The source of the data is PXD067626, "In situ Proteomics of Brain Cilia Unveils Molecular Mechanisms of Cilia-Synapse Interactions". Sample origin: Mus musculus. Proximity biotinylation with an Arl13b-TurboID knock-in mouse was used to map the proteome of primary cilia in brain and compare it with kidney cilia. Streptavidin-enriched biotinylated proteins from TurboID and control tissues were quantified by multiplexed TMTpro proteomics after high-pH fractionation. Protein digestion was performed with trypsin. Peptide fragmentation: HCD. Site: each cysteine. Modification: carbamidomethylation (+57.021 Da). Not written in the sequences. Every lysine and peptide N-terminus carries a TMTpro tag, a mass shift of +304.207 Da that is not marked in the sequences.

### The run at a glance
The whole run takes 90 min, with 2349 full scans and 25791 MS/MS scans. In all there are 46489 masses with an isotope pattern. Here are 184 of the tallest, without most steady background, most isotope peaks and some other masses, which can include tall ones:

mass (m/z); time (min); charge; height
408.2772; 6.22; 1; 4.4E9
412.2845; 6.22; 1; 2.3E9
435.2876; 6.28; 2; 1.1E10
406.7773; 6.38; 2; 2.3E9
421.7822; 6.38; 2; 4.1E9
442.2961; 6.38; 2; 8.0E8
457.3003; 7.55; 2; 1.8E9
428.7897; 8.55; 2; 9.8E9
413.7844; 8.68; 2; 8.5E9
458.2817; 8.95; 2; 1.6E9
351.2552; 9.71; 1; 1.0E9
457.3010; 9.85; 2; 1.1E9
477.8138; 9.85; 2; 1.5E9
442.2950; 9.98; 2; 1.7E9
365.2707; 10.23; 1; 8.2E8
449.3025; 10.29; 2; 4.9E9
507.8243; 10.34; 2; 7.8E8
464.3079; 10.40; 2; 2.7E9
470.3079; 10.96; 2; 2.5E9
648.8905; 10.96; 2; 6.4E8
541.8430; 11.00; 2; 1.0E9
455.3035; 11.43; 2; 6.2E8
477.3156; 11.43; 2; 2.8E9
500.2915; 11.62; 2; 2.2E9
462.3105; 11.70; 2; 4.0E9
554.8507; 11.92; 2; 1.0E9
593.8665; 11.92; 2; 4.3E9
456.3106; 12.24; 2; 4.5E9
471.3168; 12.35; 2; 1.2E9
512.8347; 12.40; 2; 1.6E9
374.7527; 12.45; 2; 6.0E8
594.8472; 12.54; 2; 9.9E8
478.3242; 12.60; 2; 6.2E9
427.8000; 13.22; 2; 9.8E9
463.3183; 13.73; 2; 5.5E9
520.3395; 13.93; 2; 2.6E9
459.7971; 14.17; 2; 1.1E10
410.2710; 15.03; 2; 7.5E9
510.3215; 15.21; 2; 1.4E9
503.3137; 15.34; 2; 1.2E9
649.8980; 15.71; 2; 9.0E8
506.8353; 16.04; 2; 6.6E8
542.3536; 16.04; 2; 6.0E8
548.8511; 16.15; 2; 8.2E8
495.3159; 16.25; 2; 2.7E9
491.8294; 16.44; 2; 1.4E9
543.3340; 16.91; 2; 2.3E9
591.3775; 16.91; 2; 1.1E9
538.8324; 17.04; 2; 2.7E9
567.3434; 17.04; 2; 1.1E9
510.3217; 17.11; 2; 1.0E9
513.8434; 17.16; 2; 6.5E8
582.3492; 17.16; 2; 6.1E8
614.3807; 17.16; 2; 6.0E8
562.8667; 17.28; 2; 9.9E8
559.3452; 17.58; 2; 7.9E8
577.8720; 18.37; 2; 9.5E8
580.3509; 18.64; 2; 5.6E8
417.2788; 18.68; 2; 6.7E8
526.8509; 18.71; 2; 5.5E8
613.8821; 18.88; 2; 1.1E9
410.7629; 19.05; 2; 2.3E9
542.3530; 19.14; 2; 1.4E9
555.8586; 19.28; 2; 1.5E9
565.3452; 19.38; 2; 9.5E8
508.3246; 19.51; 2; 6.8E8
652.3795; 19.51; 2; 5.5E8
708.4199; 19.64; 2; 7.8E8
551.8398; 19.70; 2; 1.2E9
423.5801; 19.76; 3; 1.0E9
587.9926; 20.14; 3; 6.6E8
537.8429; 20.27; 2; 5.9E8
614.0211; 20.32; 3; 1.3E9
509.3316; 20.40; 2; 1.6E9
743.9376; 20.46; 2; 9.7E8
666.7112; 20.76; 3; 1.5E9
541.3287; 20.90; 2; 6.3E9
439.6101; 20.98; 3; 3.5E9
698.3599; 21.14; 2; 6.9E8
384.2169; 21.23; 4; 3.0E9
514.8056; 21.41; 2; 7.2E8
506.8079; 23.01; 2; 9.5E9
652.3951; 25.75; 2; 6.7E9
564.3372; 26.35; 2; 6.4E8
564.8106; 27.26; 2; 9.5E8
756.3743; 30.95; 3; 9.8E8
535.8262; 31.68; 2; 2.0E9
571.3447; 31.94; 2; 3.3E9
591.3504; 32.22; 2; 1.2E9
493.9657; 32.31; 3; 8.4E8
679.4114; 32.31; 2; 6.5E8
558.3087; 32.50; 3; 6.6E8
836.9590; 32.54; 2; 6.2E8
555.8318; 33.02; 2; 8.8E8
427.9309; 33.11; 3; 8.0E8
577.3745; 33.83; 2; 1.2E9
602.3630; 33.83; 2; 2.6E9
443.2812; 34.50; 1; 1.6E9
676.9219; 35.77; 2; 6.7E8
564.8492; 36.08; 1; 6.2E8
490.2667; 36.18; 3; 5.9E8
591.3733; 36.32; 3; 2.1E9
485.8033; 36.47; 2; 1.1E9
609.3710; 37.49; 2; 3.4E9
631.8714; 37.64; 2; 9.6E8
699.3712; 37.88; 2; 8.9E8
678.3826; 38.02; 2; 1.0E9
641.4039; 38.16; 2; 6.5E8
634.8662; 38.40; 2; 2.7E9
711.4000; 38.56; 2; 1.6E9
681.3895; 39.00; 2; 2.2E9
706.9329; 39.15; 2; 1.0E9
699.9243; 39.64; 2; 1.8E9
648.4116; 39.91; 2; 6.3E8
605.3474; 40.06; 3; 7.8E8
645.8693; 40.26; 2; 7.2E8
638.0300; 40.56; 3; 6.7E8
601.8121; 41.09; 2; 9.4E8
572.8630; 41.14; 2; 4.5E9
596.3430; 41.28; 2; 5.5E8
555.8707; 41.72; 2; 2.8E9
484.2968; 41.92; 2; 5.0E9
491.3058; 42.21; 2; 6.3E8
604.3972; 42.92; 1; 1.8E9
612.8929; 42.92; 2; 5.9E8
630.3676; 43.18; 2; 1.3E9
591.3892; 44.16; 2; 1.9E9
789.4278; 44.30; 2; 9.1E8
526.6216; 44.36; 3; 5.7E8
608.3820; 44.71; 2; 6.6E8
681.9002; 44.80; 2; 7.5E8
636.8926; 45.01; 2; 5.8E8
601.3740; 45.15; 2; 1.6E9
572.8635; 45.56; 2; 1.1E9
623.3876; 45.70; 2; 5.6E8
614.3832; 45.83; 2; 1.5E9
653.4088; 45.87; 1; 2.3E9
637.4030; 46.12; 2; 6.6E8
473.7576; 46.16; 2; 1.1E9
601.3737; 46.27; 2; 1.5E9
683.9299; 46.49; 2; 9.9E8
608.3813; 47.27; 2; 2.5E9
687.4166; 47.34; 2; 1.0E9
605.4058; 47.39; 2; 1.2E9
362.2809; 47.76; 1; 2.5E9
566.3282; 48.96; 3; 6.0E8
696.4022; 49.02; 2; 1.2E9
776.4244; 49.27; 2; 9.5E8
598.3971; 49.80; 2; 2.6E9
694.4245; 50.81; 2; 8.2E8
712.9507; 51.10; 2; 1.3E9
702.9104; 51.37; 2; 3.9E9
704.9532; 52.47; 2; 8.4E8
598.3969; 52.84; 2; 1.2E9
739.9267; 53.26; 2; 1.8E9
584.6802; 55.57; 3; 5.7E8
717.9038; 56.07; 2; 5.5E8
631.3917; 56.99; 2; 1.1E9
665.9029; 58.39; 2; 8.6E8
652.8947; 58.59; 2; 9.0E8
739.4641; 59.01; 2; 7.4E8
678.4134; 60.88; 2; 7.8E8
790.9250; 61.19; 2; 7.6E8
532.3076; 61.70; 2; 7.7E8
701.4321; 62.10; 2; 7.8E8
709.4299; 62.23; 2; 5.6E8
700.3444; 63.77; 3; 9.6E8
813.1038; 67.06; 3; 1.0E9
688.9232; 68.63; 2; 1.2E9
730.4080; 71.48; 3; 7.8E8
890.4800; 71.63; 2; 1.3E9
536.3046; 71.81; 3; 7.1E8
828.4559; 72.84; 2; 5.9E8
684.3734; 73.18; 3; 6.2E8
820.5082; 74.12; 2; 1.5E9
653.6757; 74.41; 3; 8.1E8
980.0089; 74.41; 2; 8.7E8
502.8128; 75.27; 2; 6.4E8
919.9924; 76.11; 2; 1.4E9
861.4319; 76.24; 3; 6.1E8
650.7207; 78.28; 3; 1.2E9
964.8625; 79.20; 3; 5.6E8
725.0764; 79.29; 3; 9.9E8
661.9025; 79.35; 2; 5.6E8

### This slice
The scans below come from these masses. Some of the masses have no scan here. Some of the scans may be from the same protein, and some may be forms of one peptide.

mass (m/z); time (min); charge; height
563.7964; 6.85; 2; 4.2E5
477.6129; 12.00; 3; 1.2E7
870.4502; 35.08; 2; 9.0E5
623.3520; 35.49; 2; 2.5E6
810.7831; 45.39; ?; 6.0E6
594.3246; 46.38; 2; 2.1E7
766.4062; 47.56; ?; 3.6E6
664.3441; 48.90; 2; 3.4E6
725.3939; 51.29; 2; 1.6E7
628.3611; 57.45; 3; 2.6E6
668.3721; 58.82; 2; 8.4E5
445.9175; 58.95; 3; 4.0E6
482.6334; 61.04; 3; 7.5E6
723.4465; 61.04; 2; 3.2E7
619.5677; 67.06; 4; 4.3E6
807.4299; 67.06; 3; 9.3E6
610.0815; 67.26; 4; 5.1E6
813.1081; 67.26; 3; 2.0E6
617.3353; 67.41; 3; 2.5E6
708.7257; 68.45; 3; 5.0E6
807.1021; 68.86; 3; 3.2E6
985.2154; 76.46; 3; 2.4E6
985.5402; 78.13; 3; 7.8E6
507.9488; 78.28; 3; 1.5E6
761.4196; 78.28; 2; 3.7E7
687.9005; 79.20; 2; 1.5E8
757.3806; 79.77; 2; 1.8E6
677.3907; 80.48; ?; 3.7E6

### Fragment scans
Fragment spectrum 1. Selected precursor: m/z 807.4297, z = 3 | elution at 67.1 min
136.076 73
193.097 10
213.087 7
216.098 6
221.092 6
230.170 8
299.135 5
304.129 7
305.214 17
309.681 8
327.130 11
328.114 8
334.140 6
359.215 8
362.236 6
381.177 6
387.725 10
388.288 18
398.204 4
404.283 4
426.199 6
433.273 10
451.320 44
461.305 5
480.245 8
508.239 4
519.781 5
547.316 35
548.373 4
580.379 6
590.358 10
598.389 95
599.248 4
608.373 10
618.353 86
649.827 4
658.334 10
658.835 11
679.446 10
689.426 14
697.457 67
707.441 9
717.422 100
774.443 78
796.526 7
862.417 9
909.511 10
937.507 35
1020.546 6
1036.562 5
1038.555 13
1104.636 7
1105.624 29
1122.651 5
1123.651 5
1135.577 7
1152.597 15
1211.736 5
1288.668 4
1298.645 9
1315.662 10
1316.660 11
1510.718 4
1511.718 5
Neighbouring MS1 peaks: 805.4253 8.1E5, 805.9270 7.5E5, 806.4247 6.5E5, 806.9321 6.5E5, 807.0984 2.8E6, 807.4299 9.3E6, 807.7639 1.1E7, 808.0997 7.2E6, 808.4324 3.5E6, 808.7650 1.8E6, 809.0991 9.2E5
Fragment matches:
- 451.320: y1+
- 598.389: y2+
- 697.457: y3+
- 796.526: y4+
- 1105.624: y7+
- 362.236: b1+
- 433.273: b2+
- 547.316: b3+
- 618.353: b4+
- 717.422: b5+
- 774.443: b6+
- 937.507: b7+
- 1038.555: b8+
- 1152.597: b9+
- 1315.662: b10+
- 580.379: y2-H2O+
- 679.446: y3-H2O+
- 1020.546: b8-H2O+
- 1135.577: b9-NH3+
- 1298.645: b10-NH3+
- 1510.718: b12-NH3+
- 590.358: a4+
- 689.426: a5+
- 909.511: a7+
- 193.097: int GY-CO
- 213.087: int PD
- 216.098: int TN
- 221.092: int GY
- 508.239: int PDN(-17.03)VV
- 136.076: immonium Y
- 305.214: tag ion
- 1316.660: b10+ isotope
- 1511.718: b12-NH3+ isotope
Proposed peptide: GANAVGYTNYPDN(-17.03)VVFK [medium, 65%]

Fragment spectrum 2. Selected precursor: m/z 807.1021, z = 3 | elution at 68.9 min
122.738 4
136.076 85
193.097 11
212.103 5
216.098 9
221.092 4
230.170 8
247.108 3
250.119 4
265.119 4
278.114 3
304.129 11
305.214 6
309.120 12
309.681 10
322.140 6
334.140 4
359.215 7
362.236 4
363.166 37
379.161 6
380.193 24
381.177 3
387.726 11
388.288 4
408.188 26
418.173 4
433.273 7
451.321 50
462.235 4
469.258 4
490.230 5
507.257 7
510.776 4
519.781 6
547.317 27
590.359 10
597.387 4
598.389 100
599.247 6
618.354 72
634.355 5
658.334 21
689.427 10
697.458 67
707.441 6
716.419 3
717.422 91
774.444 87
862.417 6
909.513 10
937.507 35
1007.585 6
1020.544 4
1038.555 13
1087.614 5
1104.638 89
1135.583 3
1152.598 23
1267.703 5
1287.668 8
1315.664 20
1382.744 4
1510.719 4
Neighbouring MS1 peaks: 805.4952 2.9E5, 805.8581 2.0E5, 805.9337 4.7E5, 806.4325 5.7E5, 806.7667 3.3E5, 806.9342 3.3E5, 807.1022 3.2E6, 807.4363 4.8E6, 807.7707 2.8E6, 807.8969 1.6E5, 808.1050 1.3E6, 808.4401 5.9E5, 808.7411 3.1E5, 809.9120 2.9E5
Fragment matches:
- 451.321: y1+
- 598.389: y2+
- 697.458: y3+
- 1007.585: y6+
- 1104.638: y7+
- 1267.703: y8+
- 634.355: y8++
- 362.236: b1+
- 433.273: b2+
- 547.317: b3+
- 618.354: b4+
- 717.422: b5+
- 774.444: b6+
- 937.507: b7+
- 1038.555: b8+
- 1152.598: b9+
- 1315.664: b10+
- 1087.614: y7-NH3+
- 1020.544: b8-H2O+
- 590.359: a4+
- 689.427: a5+
- 909.513: a7+
- 1287.668: a10+
- 193.097: int GY-CO
- 216.098: int TN
- 221.092: int GY
- 247.108: int YT-H2O
- 250.119: int NY-CO
- 265.119: int YT
- 278.114: int NY
- 304.129: int GYT-H2O
- 309.120: int PD(-18.01)N
- 322.140: int GYT
- 379.161: int YTN
- 408.188: int PD(-18.01)NV
- 507.257: int PD(-18.01)NVV
- 136.076: immonium Y
- 305.214: tag ion
Proposed peptide: GANAVGYTNYPD(-18.01)NVVFK [fairly high, 85%]

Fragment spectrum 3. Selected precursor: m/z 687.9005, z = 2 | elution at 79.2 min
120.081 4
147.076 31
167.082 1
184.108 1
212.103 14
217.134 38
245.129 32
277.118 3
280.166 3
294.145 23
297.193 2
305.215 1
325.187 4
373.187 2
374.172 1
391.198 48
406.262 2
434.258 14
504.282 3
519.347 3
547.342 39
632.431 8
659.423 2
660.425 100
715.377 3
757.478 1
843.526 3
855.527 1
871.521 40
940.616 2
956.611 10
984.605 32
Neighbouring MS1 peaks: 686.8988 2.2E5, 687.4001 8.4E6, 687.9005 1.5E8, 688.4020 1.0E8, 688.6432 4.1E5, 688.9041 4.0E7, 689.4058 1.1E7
Fragment matches:
- 147.076: y1+
- 294.145: y2+
- 391.198: y3+
- 504.282: y4+
- 715.377: y6+
- 434.258: b1+
- 547.342: b2+
- 660.425: b3+
- 757.478: b4+
- 871.521: b5+
- 984.605: b6+
- 277.118: y2-NH3+
- 373.187: y3-H2O+
- 374.172: y3-NH3+
- 406.262: a1+
- 519.347: a2+
- 632.431: a3+
- 843.526: a5+
- 956.611: a6+
- 184.108: int PN-CO
- 212.103: int PN
- 217.134: int PF-CO
- 245.129: int PF
- 325.187: int IPN
- 120.081: immonium F
- 305.215: tag ion
Proposed peptide: ELIPNIPFQ [high, 99%]

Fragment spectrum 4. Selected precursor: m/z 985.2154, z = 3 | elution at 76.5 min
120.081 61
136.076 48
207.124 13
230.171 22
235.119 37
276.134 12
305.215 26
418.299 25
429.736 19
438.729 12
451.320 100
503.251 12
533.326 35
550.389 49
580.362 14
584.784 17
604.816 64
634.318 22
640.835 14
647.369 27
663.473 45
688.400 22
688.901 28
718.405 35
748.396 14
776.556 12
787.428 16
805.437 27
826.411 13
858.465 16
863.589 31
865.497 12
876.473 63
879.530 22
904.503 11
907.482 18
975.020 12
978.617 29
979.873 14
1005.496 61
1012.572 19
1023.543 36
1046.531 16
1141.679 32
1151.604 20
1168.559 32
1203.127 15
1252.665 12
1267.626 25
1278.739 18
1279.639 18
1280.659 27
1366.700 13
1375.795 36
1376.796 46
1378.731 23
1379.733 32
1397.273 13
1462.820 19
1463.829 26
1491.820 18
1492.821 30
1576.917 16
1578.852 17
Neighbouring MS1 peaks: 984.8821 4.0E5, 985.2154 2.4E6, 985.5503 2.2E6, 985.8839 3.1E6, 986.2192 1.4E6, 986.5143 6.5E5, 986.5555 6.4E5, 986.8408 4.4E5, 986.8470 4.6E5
Fragment matches:
- 451.320: y1+
- 550.389: y2+
- 663.473: y3+
- 776.556: y4+
- 863.589: y5+
- 978.617: y6+
- 1141.679: y7+
- 1278.739: y8+
- 1375.795: y9+
- 688.400: y9++
- 1462.820: y10+
- 418.299: b1+
- 533.326: b2+
- 647.369: b3+
- 718.405: b4+
- 805.437: b5+
- 876.473: b6+
- 1023.543: b7+
- 1151.604: b8+
- 1378.731: b11+
- 1491.820: b12+
- 1578.852: b13+
- 787.428: b5-H2O+
- 858.465: b6-H2O+
- 207.124: int PH-CO
- 235.119: int PH
- 276.134: int FQ
- 120.081: immonium F
- 136.076: immonium Y
- 305.215: tag ion
- 688.901: y9++ isotope
- 1376.796: y9+ isotope
- 1379.733: b11+ isotope
- 1463.829: y10+ isotope
- 1492.821: b12+ isotope
Proposed peptide: LDNASAFQGAVISPHYDSLLVK [high, 99%]

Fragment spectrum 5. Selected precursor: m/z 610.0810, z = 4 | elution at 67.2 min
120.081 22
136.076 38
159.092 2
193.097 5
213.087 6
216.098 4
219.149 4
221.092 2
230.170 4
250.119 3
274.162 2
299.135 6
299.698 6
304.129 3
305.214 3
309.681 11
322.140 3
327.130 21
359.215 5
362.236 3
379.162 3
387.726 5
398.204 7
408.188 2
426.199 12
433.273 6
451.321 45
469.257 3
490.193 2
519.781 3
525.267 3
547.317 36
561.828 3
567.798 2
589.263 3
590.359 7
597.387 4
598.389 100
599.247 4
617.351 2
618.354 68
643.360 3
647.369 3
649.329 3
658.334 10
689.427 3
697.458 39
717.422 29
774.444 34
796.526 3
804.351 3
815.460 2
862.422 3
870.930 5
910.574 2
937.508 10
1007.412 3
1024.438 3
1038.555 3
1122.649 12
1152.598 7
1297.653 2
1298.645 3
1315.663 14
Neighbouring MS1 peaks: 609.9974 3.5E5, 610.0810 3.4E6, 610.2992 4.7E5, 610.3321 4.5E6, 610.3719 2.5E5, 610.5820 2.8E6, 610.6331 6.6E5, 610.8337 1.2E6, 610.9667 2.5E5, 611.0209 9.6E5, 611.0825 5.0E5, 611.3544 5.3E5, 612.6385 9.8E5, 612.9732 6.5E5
Compared with scan 2, this peptide measures about 18.01 Da heavier. The peaks in common include that scan's b6+, b7+, b8+, b9+, b10+, y1+, y2+ and y3+. Shifted by that mass, divided by the ion's charge: that scan's y7+ to 1122.649, y8++ to 643.360.
Fragment matches:
- 451.321: y1+
- 598.389: y2+
- 299.698: y2++
- 697.458: y3+
- 796.526: y4+
- 910.574: y5+
- 1122.649: y7+
- 561.828: y7++
- 643.360: y8++
- 362.236: b1+
- 433.273: b2+
- 547.317: b3+
- 618.354: b4+
- 717.422: b5+
- 774.444: b6+
- 937.508: b7+
- 1038.555: b8+
- 1152.598: b9+
- 1315.663: b10+
- 1297.653: b10-H2O+
- 1298.645: b10-NH3+
- 590.359: a4+
- 689.427: a5+
- 193.097: int GY-CO
- 213.087: int PD
- 216.098: int TN
- 221.092: int GY
- 304.129: int GYT-H2O
- 322.140: int GYT
- 327.130: int PDN
- 379.162: int YTN
- 426.199: int PDNV
- 490.193: int NYPD
- 525.267: int PDNVV
- 120.081: immonium F
- 136.076: immonium Y
- 305.214: tag ion
Proposed peptide: GANAVGYTNYPDNVVFK [high, 99%]

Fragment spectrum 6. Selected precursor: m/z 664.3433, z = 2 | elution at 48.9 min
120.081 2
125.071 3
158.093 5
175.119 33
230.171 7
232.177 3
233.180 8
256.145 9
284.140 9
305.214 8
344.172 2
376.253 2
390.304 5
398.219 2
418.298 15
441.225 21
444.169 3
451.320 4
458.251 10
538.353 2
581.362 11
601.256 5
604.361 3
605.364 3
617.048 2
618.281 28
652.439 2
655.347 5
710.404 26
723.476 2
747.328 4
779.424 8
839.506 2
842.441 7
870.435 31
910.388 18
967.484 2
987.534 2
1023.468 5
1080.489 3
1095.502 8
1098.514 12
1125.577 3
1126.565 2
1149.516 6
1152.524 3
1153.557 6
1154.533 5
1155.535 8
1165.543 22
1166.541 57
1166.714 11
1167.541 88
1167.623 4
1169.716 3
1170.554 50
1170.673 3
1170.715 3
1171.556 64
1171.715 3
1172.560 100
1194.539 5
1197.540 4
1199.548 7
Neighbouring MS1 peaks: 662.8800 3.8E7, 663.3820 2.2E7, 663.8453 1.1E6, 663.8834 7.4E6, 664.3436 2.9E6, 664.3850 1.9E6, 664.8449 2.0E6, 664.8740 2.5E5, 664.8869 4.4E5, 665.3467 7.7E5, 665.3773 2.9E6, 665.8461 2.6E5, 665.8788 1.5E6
Fragment matches:
- 175.119: y1+
- 458.251: y3+
- 618.281: y4+
- 747.328: y5+
- 910.388: y6+
- 418.298: b1+
- 581.362: b2+
- 710.404: b3+
- 870.435: b4+
- 967.484: b5+
- 1153.557: b6+
- 158.093: y1-NH3+
- 344.172: y2-NH3+
- 441.225: y3-NH3+
- 601.256: y4-NH3+
- 390.304: a1+
- 842.441: a4+
- 1125.577: a6+
- 444.169: int CPW
- 305.214: tag ion
Proposed peptide: LYECPWR [high, 99%]

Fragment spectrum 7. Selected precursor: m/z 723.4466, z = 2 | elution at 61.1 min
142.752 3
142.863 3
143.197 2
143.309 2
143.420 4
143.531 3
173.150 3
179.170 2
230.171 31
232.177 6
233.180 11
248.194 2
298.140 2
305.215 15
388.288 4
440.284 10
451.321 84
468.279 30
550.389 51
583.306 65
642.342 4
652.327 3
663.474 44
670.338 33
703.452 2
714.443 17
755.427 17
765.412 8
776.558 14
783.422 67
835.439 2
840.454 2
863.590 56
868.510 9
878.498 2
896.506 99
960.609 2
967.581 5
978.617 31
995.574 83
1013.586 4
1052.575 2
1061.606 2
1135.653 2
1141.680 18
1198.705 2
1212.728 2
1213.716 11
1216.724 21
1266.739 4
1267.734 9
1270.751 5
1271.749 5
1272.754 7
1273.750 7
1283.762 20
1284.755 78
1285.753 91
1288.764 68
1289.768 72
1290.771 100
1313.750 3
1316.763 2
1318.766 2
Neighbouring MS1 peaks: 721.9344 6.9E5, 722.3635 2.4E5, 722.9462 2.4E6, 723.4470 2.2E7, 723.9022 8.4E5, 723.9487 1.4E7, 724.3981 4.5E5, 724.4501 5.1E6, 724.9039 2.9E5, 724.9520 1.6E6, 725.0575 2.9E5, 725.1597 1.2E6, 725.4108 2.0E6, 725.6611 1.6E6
Relative to scan 4, this peptide measures about 1507.75 Da lighter. The peaks in common include that scan's y1+, y2+, y3+, y4+, y5+ and y6+.
Fragment matches:
- 451.321: y1+
- 550.389: y2+
- 663.474: y3+
- 776.558: y4+
- 863.590: y5+
- 978.617: y6+
- 468.279: b1+
- 583.306: b2+
- 670.338: b3+
- 783.422: b4+
- 896.506: b5+
- 995.574: b6+
- 960.609: y6-H2O+
- 652.327: b3-H2O+
- 765.412: b4-H2O+
- 878.498: b5-H2O+
- 440.284: a1+
- 642.342: a3+
- 755.427: a4+
- 868.510: a5+
- 967.581: a6+
- 714.443: parent-H2O++
- 305.215: tag ion
Proposed peptide: YDSLLVK [high, 99%]

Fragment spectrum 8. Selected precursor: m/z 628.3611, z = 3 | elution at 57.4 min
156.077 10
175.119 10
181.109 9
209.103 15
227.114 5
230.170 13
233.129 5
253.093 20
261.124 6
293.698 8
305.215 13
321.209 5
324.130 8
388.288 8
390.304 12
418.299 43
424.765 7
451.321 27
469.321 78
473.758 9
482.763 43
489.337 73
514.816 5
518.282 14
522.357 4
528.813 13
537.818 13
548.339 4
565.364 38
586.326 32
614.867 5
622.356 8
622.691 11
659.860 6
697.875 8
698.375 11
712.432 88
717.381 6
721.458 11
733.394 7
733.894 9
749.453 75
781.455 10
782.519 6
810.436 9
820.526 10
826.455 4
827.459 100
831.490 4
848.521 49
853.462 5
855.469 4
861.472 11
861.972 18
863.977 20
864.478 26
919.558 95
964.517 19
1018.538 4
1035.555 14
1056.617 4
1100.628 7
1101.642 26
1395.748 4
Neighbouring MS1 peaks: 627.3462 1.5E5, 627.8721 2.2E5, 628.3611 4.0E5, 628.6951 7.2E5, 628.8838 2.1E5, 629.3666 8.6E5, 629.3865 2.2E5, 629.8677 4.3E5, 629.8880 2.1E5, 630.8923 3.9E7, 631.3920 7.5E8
Fragment matches:
- 451.321: y1+
- 565.364: y2+
- 712.432: y3+
- 827.459: y4+
- 964.517: y5+
- 482.763: y5++
- 1035.555: y6+
- 518.282: y6++
- 697.875: y9++
- 733.394: y10++
- 418.299: b1+
- 489.337: b2+
- 749.453: b4+
- 848.521: b5+
- 919.558: b6+
- 1056.617: b7+
- 528.813: b7++
- 586.326: b8++
- 659.860: b9++
- 548.339: y2-NH3+
- 810.436: y4-NH3+
- 1018.538: y6-NH3+
- 390.304: a1+
- 721.458: a4+
- 820.526: a5+
- 622.356: parent-H2O+++
- 622.691: parent-NH3+++
- 181.109: int AH-CO
- 209.103: int AH
- 233.129: int PY-CO
- 253.093: int HN(+0.98)
- 261.124: int PY
- 324.130: int AHN(+0.98)
- 305.215: tag ion
- 698.375: y9++ isotope
- 733.894: y10++ isotope
Proposed peptide: IAPYVAHN(+0.98)FNK [high, 99%]

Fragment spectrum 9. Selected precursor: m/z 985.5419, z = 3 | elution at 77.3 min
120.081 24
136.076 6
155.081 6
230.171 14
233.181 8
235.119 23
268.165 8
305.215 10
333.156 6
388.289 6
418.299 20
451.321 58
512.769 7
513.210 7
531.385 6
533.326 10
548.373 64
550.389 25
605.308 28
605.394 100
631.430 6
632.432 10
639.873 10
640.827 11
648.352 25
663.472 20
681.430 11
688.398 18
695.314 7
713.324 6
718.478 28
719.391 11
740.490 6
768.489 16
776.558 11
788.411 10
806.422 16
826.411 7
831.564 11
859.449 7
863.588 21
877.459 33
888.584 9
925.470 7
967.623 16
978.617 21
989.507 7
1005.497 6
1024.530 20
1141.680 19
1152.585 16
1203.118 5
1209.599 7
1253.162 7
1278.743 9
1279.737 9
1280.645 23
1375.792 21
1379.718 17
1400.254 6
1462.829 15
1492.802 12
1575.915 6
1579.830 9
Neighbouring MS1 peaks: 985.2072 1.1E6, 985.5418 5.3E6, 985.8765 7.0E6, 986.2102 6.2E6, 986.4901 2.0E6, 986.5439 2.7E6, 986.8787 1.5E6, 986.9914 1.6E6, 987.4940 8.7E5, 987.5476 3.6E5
Relative to scan 4, this peptide measures about 0.98 Da heavier. The peaks in common include scan 4's y4+, y5+, y6+, y7+, y8+, y9+, y9++ and y10+. Moved by the same mass: scan 4's b3+ to 648.352, b4+ to 719.391, b5+ to 806.422, b6+ to 877.459, b7+ to 1024.530.
Fragment matches:
- 451.321: y1+
- 550.389: y2+
- 663.472: y3+
- 776.558: y4+
- 863.588: y5+
- 978.617: y6+
- 1141.680: y7+
- 1278.743: y8+
- 639.873: y8++
- 1375.792: y9+
- 688.398: y9++
- 1462.829: y10+
- 1575.915: y11+
- 418.299: b1+
- 533.326: b2+
- 648.352: b3+
- 719.391: b4+
- 806.422: b5+
- 877.459: b6+
- 1024.530: b7+
- 1152.585: b8+
- 1209.599: b9+
- 1280.645: b10+
- 1379.718: b11+
- 1492.802: b12+
- 1579.830: b13+
- 1203.118: b20++
- 788.411: b5-H2O+
- 859.449: b6-H2O+
- 235.119: int PH
- 333.156: int FQG
- 513.210: int PHYD
- 713.324: int PHYDSL
- 120.081: immonium F
- 136.076: immonium Y
- 305.215: tag ion
- 1279.737: y8+ isotope
Proposed peptide: LDN(+0.98)ASAFQGAVISPHYDSLLVK [high, 99%]

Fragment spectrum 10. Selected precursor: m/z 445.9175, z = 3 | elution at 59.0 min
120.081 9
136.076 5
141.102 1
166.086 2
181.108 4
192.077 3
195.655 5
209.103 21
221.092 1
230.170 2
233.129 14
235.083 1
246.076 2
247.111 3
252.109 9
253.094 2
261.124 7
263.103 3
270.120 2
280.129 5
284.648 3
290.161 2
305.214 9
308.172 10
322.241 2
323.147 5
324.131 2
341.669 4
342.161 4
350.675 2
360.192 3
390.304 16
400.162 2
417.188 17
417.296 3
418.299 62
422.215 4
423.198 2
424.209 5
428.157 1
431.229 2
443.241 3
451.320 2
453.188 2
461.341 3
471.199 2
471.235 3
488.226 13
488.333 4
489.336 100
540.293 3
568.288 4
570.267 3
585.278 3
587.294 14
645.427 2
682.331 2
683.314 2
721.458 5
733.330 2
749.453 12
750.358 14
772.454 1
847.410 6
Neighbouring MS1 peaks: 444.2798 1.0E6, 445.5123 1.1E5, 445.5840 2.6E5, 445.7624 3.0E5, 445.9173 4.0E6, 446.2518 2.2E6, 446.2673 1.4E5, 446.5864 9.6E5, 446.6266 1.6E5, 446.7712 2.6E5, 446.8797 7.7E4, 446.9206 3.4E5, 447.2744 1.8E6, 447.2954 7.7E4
Against scan 8, this peptide measures about 547.33 Da lighter. The peaks in common include scan 8's b1+, b2+ and b4+. Shifted by that mass, divided by the ion's charge: that scan's y4+ to 280.129 (y2+ here), y5+ to 417.188 (y3+ here), y6+ to 488.226 (y4+ here), y9++ to 424.209 (y7++ here).
Fragment matches:
- 166.086: y1+
- 280.129: y2+
- 417.188: y3+
- 488.226: y4+
- 587.294: y5+
- 750.358: y6+
- 847.410: y7+
- 424.209: y7++
- 418.299: b1+
- 489.336: b2+
- 749.453: b4+
- 263.103: y2-NH3+
- 400.162: y3-NH3+
- 471.199: y4-NH3+
- 570.267: y5-NH3+
- 733.330: y6-NH3+
- 390.304: a1+
- 461.341: a2+
- 721.458: a4+
- 181.108: int AH-CO
- 209.103: int AH
- 233.129: int PY-CO
- 252.109: int HN
- 261.124: int PY
- 308.172: int VAH
- 323.147: int AHN
- 360.192: int PYV
- 422.215: int VAHN
- 431.229: int APYV
- 471.235: int YVAH
- 568.288: int PYVAH
- 682.331: int PYVAHN
- 120.081: immonium F
- 136.076: immonium Y
- 305.214: tag ion
Proposed peptide: IAPYVAHNF [high, 99%]

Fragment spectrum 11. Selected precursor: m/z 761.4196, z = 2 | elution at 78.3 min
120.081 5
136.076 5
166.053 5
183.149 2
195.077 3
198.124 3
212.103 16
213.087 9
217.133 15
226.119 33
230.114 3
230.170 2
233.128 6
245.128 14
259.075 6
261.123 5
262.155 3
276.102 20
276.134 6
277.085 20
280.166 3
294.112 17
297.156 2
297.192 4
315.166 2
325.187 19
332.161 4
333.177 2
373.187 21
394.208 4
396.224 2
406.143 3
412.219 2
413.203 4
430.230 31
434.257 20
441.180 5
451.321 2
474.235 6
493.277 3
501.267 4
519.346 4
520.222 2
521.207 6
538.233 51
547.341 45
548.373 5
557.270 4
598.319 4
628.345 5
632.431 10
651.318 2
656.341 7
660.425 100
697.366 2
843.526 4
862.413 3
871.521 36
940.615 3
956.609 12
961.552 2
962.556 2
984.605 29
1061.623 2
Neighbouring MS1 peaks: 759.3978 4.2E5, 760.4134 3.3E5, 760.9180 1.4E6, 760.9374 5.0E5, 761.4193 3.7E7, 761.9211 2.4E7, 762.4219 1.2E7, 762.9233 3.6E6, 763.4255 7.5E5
Against scan 3, the neutral mass is about 147.04 Da heavier. Shared peaks include scan 3's b1+, b2+, b3+, b5+ and b6+. Moved by the same mass: scan 3's y1+ to 294.112 (y2+ here), y2+ to 441.180 (y3+ here), y3+ to 538.233 (y4+ here), y4+ to 651.318 (y5+ here), y6+ to 862.413 (y7+ here).
Fragment matches:
- 166.053: y1+
- 294.112: y2+
- 441.180: y3+
- 538.233: y4+
- 651.318: y5+
- 862.413: y7+
- 434.257: b1+
- 547.341: b2+
- 660.425: b3+
- 871.521: b5+
- 984.605: b6+
- 230.114: y2-CH4SO+
- 276.102: y2-H2O+
- 277.085: y2-NH3+
- 474.235: y4-CH4SO+
- 520.222: y4-H2O+
- 521.207: y4-NH3+
- 519.346: a2+
- 632.431: a3+
- 843.526: a5+
- 956.609: a6+
- 212.103: int PN
- 217.133: int PF-CO
- 245.128: int PF
- 276.134: int FQ
- 325.187: int IPN
- 373.187: int PFQ
- 697.366: int PNIPFQ
- 120.081: immonium F
Proposed peptide: ELIPNIPFQM(+15.99) [high, 99%]

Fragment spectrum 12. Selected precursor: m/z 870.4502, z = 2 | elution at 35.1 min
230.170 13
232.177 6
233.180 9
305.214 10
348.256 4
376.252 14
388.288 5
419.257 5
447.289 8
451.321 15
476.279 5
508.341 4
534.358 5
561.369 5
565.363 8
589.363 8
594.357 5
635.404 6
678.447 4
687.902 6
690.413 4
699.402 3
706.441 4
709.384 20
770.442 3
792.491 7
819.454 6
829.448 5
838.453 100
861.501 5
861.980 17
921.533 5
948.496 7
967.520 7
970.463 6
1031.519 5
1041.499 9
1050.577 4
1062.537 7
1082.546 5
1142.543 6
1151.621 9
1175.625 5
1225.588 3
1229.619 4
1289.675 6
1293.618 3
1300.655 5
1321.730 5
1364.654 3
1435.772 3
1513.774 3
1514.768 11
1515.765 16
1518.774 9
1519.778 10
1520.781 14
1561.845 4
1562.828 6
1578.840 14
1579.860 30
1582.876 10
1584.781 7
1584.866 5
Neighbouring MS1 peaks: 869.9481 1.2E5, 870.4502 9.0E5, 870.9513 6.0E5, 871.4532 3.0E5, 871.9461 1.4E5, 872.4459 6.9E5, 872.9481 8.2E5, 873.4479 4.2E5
Fragment matches:
- 451.321: y1+
- 699.402: y3+
- 770.442: y4+
- 1031.519: y6+
- 1293.618: y8+
- 1364.654: y9+
- 376.252: b1+
- 447.289: b2+
- 594.357: b3+
- 709.384: b4+
- 970.463: b6+
- 1041.499: b7+
- 1142.543: b8+
- 534.358: y2-CH4SO+
- 635.404: y3-CH4SO+
- 706.441: y4-CH4SO+
- 967.520: y6-CH4SO+
- 1082.546: y7-CH4SO+
- 1229.619: y8-CH4SO+
- 1300.655: y9-CH4SO+
- 1225.588: b9-CH4SO+
- 348.256: a1+
- 838.453: parent-CH4SO++
- 305.214: tag ion
Proposed peptide: AAFDCTATM(+15.99)K [high, 99%]

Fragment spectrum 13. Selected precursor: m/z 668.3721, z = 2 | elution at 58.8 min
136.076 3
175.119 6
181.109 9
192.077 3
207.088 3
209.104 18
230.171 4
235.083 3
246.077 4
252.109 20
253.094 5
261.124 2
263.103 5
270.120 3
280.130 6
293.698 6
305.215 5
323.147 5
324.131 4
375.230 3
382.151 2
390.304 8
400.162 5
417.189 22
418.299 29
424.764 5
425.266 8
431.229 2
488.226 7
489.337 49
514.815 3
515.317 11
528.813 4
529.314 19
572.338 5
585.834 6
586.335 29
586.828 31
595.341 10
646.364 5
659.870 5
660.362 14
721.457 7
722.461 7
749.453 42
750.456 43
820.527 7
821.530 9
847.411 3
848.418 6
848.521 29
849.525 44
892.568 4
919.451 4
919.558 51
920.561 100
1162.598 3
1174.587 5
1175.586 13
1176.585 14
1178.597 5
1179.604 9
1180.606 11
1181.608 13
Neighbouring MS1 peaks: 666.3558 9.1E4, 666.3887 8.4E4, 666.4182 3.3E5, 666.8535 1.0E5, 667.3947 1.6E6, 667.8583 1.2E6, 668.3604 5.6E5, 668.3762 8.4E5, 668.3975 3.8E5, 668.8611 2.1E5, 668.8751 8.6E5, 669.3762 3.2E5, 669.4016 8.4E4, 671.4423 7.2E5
Same neutral mass as scan 10, at another charge and at about the same time. Shared peaks include scan 10's b1+, b2+, b4+, y2+, y3+, y4+ and y7+.
Fragment matches:
- 280.130: y2+
- 417.189: y3+
- 488.226: y4+
- 847.411: y7+
- 418.299: b1+
- 489.337: b2+
- 749.453: b4+
- 848.521: b5+
- 919.558: b6+
- 528.813: b7++
- 585.834: b8++
- 263.103: y2-NH3+
- 400.162: y3-NH3+
- 390.304: a1+
- 721.457: a4+
- 820.527: a5+
- 323.147: int AHN
- 431.229: int APYV
- 136.076: immonium Y
- 305.215: tag ion
Proposed peptide: IAPYVAHNF [high, 99%]

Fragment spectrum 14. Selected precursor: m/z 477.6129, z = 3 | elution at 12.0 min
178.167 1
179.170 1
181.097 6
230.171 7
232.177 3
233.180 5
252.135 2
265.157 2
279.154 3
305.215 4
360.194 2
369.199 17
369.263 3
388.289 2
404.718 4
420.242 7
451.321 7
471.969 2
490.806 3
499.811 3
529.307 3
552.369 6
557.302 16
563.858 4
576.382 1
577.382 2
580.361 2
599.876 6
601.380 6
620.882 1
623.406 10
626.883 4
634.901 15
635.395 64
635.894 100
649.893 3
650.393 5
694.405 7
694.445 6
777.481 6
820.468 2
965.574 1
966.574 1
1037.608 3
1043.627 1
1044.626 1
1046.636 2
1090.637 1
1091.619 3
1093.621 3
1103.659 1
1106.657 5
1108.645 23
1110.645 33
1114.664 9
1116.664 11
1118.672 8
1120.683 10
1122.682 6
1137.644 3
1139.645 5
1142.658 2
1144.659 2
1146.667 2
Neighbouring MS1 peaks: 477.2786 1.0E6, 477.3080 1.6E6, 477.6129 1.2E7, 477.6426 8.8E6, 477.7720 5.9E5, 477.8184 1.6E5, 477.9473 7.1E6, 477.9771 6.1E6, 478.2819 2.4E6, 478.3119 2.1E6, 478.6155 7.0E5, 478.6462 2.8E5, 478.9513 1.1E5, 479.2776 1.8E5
Fragment matches:
- 451.321: y1+
- 552.369: y2+
- 623.406: y3+
- 694.445: y4+
- 777.481: y5+
- 420.242: b1+
- 557.302: b2+
- 279.154: b2++
- 369.199: b4++
- 404.718: b5++
- 360.194: b4-H2O++
- 529.307: a2+
- 305.215: tag ion
Proposed peptide: DHPT(-18.01)AATK [fairly high, 90%]

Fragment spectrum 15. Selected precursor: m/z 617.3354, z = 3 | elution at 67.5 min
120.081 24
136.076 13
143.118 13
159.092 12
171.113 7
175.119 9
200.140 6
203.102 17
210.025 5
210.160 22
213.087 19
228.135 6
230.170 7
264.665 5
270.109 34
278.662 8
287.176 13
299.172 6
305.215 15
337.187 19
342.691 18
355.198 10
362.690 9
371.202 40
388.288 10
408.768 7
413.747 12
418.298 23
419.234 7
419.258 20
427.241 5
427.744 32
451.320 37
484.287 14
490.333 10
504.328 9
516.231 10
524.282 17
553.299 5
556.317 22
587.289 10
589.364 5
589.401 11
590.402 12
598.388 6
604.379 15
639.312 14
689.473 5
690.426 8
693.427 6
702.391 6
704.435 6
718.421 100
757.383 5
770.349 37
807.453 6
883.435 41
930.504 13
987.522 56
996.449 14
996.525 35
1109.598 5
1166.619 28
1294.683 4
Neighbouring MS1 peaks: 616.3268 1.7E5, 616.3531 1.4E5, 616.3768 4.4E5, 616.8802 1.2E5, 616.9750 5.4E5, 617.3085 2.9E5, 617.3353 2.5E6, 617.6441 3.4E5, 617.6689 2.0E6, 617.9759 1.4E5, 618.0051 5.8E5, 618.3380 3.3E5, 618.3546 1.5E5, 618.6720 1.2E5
Fragment matches:
- 175.119: y1+
- 524.282: y4+
- 639.312: y5+
- 770.349: y6+
- 883.435: y7+
- 996.525: y8+
- 1109.598: y9+
- 1166.619: y10+
- 1294.683: y11+
- 419.258: b1+
- 556.317: b2+
- 278.662: b2++
- 342.691: b3++
- 371.202: b4++
- 427.744: b5++
- 484.287: b6++
- 362.690: b4-NH3++
- 419.234: b5-NH3++
- 299.172: int QGL
- 120.081: immonium F
- 305.215: tag ion
Proposed peptide: NHQGLLLMDTTFR [high, 99%]

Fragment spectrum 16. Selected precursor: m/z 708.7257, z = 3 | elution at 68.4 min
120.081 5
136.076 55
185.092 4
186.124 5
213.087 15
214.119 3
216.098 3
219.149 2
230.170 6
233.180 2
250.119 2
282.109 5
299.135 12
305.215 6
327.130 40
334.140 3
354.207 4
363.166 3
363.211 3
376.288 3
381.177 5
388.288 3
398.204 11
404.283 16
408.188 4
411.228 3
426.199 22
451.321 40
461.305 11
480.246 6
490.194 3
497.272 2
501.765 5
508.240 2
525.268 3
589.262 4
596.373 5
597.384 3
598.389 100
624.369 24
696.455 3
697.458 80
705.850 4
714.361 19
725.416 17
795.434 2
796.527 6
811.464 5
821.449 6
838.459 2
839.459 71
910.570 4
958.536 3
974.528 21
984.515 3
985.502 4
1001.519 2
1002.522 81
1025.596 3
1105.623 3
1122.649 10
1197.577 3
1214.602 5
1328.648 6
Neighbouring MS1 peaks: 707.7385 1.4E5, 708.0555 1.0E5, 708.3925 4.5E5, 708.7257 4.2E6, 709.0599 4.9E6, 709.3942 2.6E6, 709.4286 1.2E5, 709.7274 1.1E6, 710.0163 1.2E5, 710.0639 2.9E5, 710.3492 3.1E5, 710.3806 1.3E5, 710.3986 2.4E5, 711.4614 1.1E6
Against scan 5, this peptide measures about 313.14 Da lighter. Shared peaks include that scan's y1+, y2+, y3+, y4+, y5+ and y7+. Moved by the same mass: that scan's b5+ to 404.283 (b1+ here), b6+ to 461.305 (b2+ here), b7+ to 624.369 (b3+ here), b8+ to 725.416 (b4+ here), b9+ to 839.459 (b5+ here).
Fragment matches:
- 451.321: y1+
- 598.389: y2+
- 697.458: y3+
- 796.527: y4+
- 910.570: y5+
- 1025.596: y6+
- 1122.649: y7+
- 404.283: b1+
- 461.305: b2+
- 624.369: b3+
- 725.416: b4+
- 839.459: b5+
- 1002.522: b6+
- 1214.602: b8+
- 1328.648: b9+
- 1105.623: y7-NH3+
- 821.449: b5-H2O+
- 984.515: b6-H2O+
- 985.502: b6-NH3+
- 1197.577: b8-NH3+
- 376.288: a1+
- 596.373: a3+
- 811.464: a5+
- 974.528: a6+
- 185.092: int PD-CO
- 186.124: int NV-CO
- 213.087: int PD
- 214.119: int NV
- 216.098: int TN
- 327.130: int PDN
- 426.199: int PDNV
- 490.194: int NYPD
- 525.268: int PDNVV
- 120.081: immonium F
- 136.076: immonium Y
- 305.215: tag ion
Proposed peptide: VGYTNYPDNVVFK [high, 99%]

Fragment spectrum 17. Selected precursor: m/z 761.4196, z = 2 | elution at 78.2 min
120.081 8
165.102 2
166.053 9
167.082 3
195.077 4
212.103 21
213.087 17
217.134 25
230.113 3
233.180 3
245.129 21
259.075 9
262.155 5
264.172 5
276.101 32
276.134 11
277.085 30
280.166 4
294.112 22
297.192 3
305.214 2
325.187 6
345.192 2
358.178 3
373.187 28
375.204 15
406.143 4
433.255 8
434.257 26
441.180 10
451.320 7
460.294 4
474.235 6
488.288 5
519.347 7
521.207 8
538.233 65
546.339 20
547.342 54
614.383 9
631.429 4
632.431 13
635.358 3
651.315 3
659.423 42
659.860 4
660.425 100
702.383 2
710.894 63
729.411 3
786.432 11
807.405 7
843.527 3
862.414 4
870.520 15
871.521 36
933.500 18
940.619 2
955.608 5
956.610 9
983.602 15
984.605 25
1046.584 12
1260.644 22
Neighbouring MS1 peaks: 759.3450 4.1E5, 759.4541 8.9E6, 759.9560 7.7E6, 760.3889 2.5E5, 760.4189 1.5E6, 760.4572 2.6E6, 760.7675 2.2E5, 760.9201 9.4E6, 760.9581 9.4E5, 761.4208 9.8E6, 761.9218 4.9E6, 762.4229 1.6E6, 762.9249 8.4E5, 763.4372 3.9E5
The same precursor as scan 11 and at about the same time. The peaks in common include scan 11's b5+, b6+, y1+, y2+, y3+, y4+, y5+ and y7+.
Fragment matches:
- 166.053: y1+
- 294.112: y2+
- 441.180: y3+
- 538.233: y4+
- 651.315: y5+
- 862.414: y7+
- 434.257: b1+
- 547.342: b2+
- 660.425: b3+
- 871.521: b5+
- 984.605: b6+
- 230.113: y2-CH4SO+
- 276.101: y2-H2O+
- 277.085: y2-NH3+
- 474.235: y4-CH4SO+
- 521.207: y4-NH3+
- 519.347: a2+
- 632.431: a3+
- 843.527: a5+
- 956.610: a6+
- 212.103: int PN
- 217.134: int PF-CO
- 245.129: int PF
- 276.134: int FQ
- 325.187: int IPN
- 373.187: int PFQ
- 120.081: immonium F
- 305.214: tag ion
Proposed peptide: ELIPNIPFQM(+15.99) [high, 99%]

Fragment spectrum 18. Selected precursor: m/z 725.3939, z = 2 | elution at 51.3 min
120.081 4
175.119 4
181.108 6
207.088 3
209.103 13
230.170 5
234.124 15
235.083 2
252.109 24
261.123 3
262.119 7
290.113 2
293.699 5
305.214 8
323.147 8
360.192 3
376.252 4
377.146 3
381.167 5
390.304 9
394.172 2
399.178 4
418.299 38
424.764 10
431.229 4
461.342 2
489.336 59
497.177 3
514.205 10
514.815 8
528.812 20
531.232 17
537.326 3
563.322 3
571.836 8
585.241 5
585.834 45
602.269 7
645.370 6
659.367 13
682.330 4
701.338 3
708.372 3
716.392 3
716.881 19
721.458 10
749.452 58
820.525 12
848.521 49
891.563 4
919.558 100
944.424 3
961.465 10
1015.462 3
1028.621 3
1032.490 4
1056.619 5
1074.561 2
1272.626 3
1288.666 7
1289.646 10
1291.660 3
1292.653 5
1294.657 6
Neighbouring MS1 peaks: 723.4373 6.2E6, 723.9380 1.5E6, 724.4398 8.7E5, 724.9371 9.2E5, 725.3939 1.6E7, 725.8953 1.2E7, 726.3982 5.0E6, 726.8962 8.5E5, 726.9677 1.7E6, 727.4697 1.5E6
Against scan 10, the neutral mass is about 114.04 Da heavier. The peaks in common include that scan's b1+, b2+ and b4+. Moved by the same mass: that scan's y2+ to 394.172 (y3+ here), y3+ to 531.232 (y4+ here), y4+ to 602.269 (y5+ here), y5+ to 701.338 (y6+ here).
Fragment matches:
- 394.172: y3+
- 531.232: y4+
- 602.269: y5+
- 701.338: y6+
- 1032.490: y9+
- 418.299: b1+
- 489.336: b2+
- 749.452: b4+
- 848.521: b5+
- 919.558: b6+
- 1056.619: b7+
- 528.812: b7++
- 585.834: b8++
- 659.367: b9++
- 262.119: y2-H2O+
- 377.146: y3-NH3+
- 514.205: y4-NH3+
- 585.241: y5-NH3+
- 944.424: y8-NH3+
- 1015.462: y9-NH3+
- 390.304: a1+
- 461.342: a2+
- 721.458: a4+
- 820.525: a5+
- 891.563: a6+
- 1028.621: a7+
- 716.392: parent-H2O++
- 716.881: parent-NH3++
- 181.108: int AH-CO
- 209.103: int AH
- 252.109: int HN
- 261.123: int PY
- 323.147: int AHN
- 360.192: int PYV
- 399.178: int HNF
- 431.229: int APYV
- 682.330: int PYVAHN
- 120.081: immonium F
- 305.214: tag ion
Proposed peptide: IAPYVAHNFN [high, 99%]

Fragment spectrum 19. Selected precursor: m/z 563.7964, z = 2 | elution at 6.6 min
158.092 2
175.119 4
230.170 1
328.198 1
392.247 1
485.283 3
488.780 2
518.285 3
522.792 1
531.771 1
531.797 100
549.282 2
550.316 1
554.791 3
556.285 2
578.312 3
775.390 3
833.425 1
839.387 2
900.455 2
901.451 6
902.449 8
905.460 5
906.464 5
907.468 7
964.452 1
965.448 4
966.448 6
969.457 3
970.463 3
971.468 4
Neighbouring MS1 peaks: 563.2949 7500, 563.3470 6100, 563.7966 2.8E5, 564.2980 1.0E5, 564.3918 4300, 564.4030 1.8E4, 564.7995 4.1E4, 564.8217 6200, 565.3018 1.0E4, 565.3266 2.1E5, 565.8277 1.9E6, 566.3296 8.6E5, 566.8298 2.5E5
Fragment matches:
- 175.119: y1+
- 549.282: y5+
- 392.247: b1+
- 578.312: b3+
- 839.387: b6+
- 158.092: y1-NH3+
- 328.198: y3-NH3+
- 485.283: y5-CH4SO+
- 775.390: b6-CH4SO+
- 550.316: a3+
- 531.797: parent-CH4SO++
- 554.791: parent-H2O++
Proposed peptide: SGEGM(+15.99)GIR [fairly high, 90%]

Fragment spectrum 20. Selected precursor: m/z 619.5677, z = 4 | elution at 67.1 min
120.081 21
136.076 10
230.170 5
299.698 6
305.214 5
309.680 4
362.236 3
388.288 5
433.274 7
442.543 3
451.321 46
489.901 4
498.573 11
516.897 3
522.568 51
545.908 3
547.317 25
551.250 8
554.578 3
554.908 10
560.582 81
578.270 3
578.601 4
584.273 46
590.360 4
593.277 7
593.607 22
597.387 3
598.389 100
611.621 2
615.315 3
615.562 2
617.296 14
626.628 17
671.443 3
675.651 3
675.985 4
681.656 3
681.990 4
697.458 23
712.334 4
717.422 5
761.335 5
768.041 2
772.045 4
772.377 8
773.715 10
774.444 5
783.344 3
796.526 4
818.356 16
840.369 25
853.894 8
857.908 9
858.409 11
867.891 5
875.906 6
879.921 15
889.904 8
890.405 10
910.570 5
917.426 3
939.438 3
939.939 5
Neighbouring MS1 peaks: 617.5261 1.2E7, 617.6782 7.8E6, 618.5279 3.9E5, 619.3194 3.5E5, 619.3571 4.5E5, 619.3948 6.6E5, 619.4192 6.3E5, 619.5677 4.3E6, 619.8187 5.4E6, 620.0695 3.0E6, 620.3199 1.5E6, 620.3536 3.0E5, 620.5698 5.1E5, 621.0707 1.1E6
Relative to scan 5, the neutral mass is about 37.95 Da heavier. Recurring here: that scan's b5+, b6+, y1+, y2+, y2++, y3+, y4+ and y5+.
Fragment matches:
- 451.321: y1+
- 598.389: y2+
- 299.698: y2++
- 697.458: y3+
- 796.526: y4+
- 910.570: y5+
- 879.921: y12++
- 362.236: b1+
- 433.274: b2+
- 547.317: b3+
- 717.422: b5+
- 774.444: b6+
- 615.315: parent-NH3++++
- 120.081: immonium F
- 136.076: immonium Y
- 305.214: tag ion
- 615.562: parent-NH3++++ isotope
Proposed peptide: GANAVGYTNYPDNVVFK with a calcium ion in place of two protons (+37.947 Da) (unlocalised) [fairly high, 90%]

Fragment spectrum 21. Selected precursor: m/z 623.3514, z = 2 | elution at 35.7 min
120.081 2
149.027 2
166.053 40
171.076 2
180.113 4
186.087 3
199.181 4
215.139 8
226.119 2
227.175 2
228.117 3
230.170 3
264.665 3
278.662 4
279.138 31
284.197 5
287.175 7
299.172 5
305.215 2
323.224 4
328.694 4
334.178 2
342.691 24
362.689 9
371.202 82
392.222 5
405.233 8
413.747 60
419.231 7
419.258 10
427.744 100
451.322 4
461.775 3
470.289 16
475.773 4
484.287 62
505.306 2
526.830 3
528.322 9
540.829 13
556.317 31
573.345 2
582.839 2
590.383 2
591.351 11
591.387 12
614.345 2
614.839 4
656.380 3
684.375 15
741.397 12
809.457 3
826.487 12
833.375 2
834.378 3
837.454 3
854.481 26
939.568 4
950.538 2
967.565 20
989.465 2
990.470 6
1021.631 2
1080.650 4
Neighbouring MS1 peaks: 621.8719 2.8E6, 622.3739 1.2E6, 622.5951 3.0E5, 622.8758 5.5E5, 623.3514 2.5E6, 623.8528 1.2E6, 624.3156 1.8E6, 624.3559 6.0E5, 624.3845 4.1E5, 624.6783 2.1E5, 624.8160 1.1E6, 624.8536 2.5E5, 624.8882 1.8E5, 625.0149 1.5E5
Relative to scan 15, the neutral mass is about 604.30 Da lighter. The peaks in common include scan 15's b1+, b2+, b4++, b5++ and b6++. Moved by the same mass: scan 15's y6+ to 166.053 (y1+ here), y7+ to 279.138 (y2+ here), y8+ to 392.222 (y3+ here), y9+ to 505.306 (y4+ here).
Fragment matches:
- 166.053: y1+
- 279.138: y2+
- 392.222: y3+
- 505.306: y4+
- 419.258: b1+
- 556.317: b2+
- 684.375: b3+
- 741.397: b4+
- 371.202: b4++
- 854.481: b5+
- 427.744: b5++
- 967.565: b6+
- 484.287: b6++
- 1080.650: b7+
- 540.829: b7++
- 215.139: y2-CH4SO+
- 362.689: b4-NH3++
- 837.454: b5-NH3+
- 419.231: b5-NH3++
- 950.538: b6-NH3+
- 475.773: b6-NH3++
- 528.322: a2+
- 656.380: a3+
- 826.487: a5+
- 939.568: a6+
- 591.351: parent-CH4SO++
- 614.345: parent-H2O++
- 614.839: parent-NH3++
- 186.087: int QG
- 199.181: int LL-CO
- 227.175: int LL
- 284.197: int GLL
- 299.172: int QGL
- 305.215: tag ion
Proposed peptide: NHQGLLLM(+15.99) [high, 99%]

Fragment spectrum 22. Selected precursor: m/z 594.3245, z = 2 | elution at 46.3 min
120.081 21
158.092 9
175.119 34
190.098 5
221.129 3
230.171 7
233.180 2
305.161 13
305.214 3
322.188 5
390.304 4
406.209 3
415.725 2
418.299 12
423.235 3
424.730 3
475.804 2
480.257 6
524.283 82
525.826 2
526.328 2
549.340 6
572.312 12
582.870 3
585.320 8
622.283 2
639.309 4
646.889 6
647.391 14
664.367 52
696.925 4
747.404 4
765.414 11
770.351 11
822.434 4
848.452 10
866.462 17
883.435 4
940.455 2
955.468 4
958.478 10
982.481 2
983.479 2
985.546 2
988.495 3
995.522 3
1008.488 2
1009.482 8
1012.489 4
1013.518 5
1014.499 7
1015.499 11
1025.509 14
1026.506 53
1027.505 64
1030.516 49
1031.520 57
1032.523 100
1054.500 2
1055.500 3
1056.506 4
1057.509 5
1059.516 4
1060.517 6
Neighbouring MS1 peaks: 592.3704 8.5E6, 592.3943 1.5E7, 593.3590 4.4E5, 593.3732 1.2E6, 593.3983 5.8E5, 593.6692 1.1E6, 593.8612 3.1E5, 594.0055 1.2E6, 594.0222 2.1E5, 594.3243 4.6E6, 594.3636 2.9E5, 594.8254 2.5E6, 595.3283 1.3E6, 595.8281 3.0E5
Against scan 15, this peptide measures about 662.35 Da lighter. Shared peaks include that scan's y1+, y4+, y5+ and y6+.
Fragment matches:
- 175.119: y1+
- 322.188: y2+
- 423.235: y3+
- 524.283: y4+
- 639.309: y5+
- 770.351: y6+
- 418.299: b1+
- 549.340: b2+
- 664.367: b3+
- 765.414: b4+
- 866.462: b5+
- 158.092: y1-NH3+
- 305.161: y2-NH3+
- 406.209: y3-NH3+
- 622.283: y5-NH3+
- 747.404: b4-H2O+
- 848.452: b5-H2O+
- 995.522: b6-H2O+
- 390.304: a1+
- 585.320: parent-H2O++
- 120.081: immonium F
- 305.214: tag ion
Proposed peptide: LMDTTFR [high, 99%]

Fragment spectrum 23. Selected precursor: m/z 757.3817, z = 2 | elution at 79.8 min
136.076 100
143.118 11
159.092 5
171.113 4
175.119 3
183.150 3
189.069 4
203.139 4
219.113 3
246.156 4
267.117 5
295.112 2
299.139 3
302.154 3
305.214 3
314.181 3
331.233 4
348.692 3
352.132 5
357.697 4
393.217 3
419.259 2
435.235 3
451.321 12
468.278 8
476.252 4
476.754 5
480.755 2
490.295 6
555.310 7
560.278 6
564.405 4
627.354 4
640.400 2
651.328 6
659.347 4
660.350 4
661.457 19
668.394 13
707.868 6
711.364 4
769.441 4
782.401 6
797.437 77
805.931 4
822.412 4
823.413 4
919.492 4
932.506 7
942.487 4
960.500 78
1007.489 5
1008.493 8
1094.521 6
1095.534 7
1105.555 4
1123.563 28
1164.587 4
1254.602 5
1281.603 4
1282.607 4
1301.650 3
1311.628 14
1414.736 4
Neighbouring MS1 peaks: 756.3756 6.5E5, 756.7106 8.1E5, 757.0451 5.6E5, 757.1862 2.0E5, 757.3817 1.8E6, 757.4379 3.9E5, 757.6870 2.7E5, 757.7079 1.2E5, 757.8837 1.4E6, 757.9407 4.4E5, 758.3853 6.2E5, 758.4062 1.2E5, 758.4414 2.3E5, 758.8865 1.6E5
Fragment matches:
- 203.139: y2+
- 468.278: b1+
- 555.310: b2+
- 668.394: b3+
- 797.437: b4+
- 960.500: b5+
- 1123.563: b6+
- 1254.602: b7+
- 1311.628: b8+
- 942.487: b5-H2O+
- 1105.555: b6-H2O+
- 640.400: a3+
- 769.441: a4+
- 932.506: a5+
- 143.118: int GL-CO
- 171.113: int GL
- 189.069: int MG
- 267.117: int YM-CO
- 295.112: int YM
- 302.154: int MGL
- 352.132: int YMG
- 136.076: immonium Y
- 305.214: tag ion
Proposed peptide: YSLEYYMGLA [high, 99%]

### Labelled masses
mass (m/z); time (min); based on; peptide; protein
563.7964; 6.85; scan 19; SGEGM(+15.99)GIR; Pc
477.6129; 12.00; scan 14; DHPT(-18.01)AATK; Pc
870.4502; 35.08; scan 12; AAFDCTATM(+15.99)K; Pc
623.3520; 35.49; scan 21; NHQGLLLM(+15.99); Pc
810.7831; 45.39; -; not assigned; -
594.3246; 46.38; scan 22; LMDTTFR; Pc
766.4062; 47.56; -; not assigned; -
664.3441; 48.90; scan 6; LYECPWR; Pc
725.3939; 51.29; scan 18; IAPYVAHNFN; Pc
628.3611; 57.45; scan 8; IAPYVAHN(+0.98)FNK; Pc
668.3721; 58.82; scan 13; IAPYVAHNF; Pc
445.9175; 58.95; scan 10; IAPYVAHNF; Pc
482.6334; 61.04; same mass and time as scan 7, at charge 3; YDSLLVK; Pc
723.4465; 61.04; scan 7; YDSLLVK; Pc
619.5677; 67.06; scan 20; GANAVGYTNYPDNVVFK with a calcium ion in place of two protons (+37.947 Da); the site is not settled; Pc
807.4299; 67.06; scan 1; GANAVGYTNYPDN(-17.03)VVFK (uncertain); Pc, if the peptide is right
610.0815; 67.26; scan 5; GANAVGYTNYPDNVVFK; Pc
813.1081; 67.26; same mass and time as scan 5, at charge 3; GANAVGYTNYPDNVVFK; Pc
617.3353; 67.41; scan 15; NHQGLLLMDTTFR; Pc
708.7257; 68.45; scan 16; VGYTNYPDNVVFK; Pc
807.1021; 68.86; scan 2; GANAVGYTNYPD(-18.01)NVVFK; Pc
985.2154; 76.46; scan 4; LDNASAFQGAVISPHYDSLLVK; Pc
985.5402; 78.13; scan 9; LDN(+0.98)ASAFQGAVISPHYDSLLVK; Pc
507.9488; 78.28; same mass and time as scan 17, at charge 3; ELIPNIPFQM(+15.99); Pc
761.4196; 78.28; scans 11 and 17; ELIPNIPFQM(+15.99); Pc
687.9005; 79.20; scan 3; ELIPNIPFQ; Pc
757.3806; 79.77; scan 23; YSLEYYMGLA; Pc
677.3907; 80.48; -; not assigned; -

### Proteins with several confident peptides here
- Scans 2, 3, 4, 5, 6, 7, 8, 9, 10, 11, 12, 13, 14, 15, 16, 17, 18, 19, 20, 21, 22 and 23: 17 peptides of Pyruvate carboxylase, mitochondrial (Pc, Q05920). These scans cover residues 399-428, 435-442, 559-571, 590-600, 619-625, 632-641, 645-661, 718-727 and 846-855 of its 1178 residues. Scan 1 may belong here too.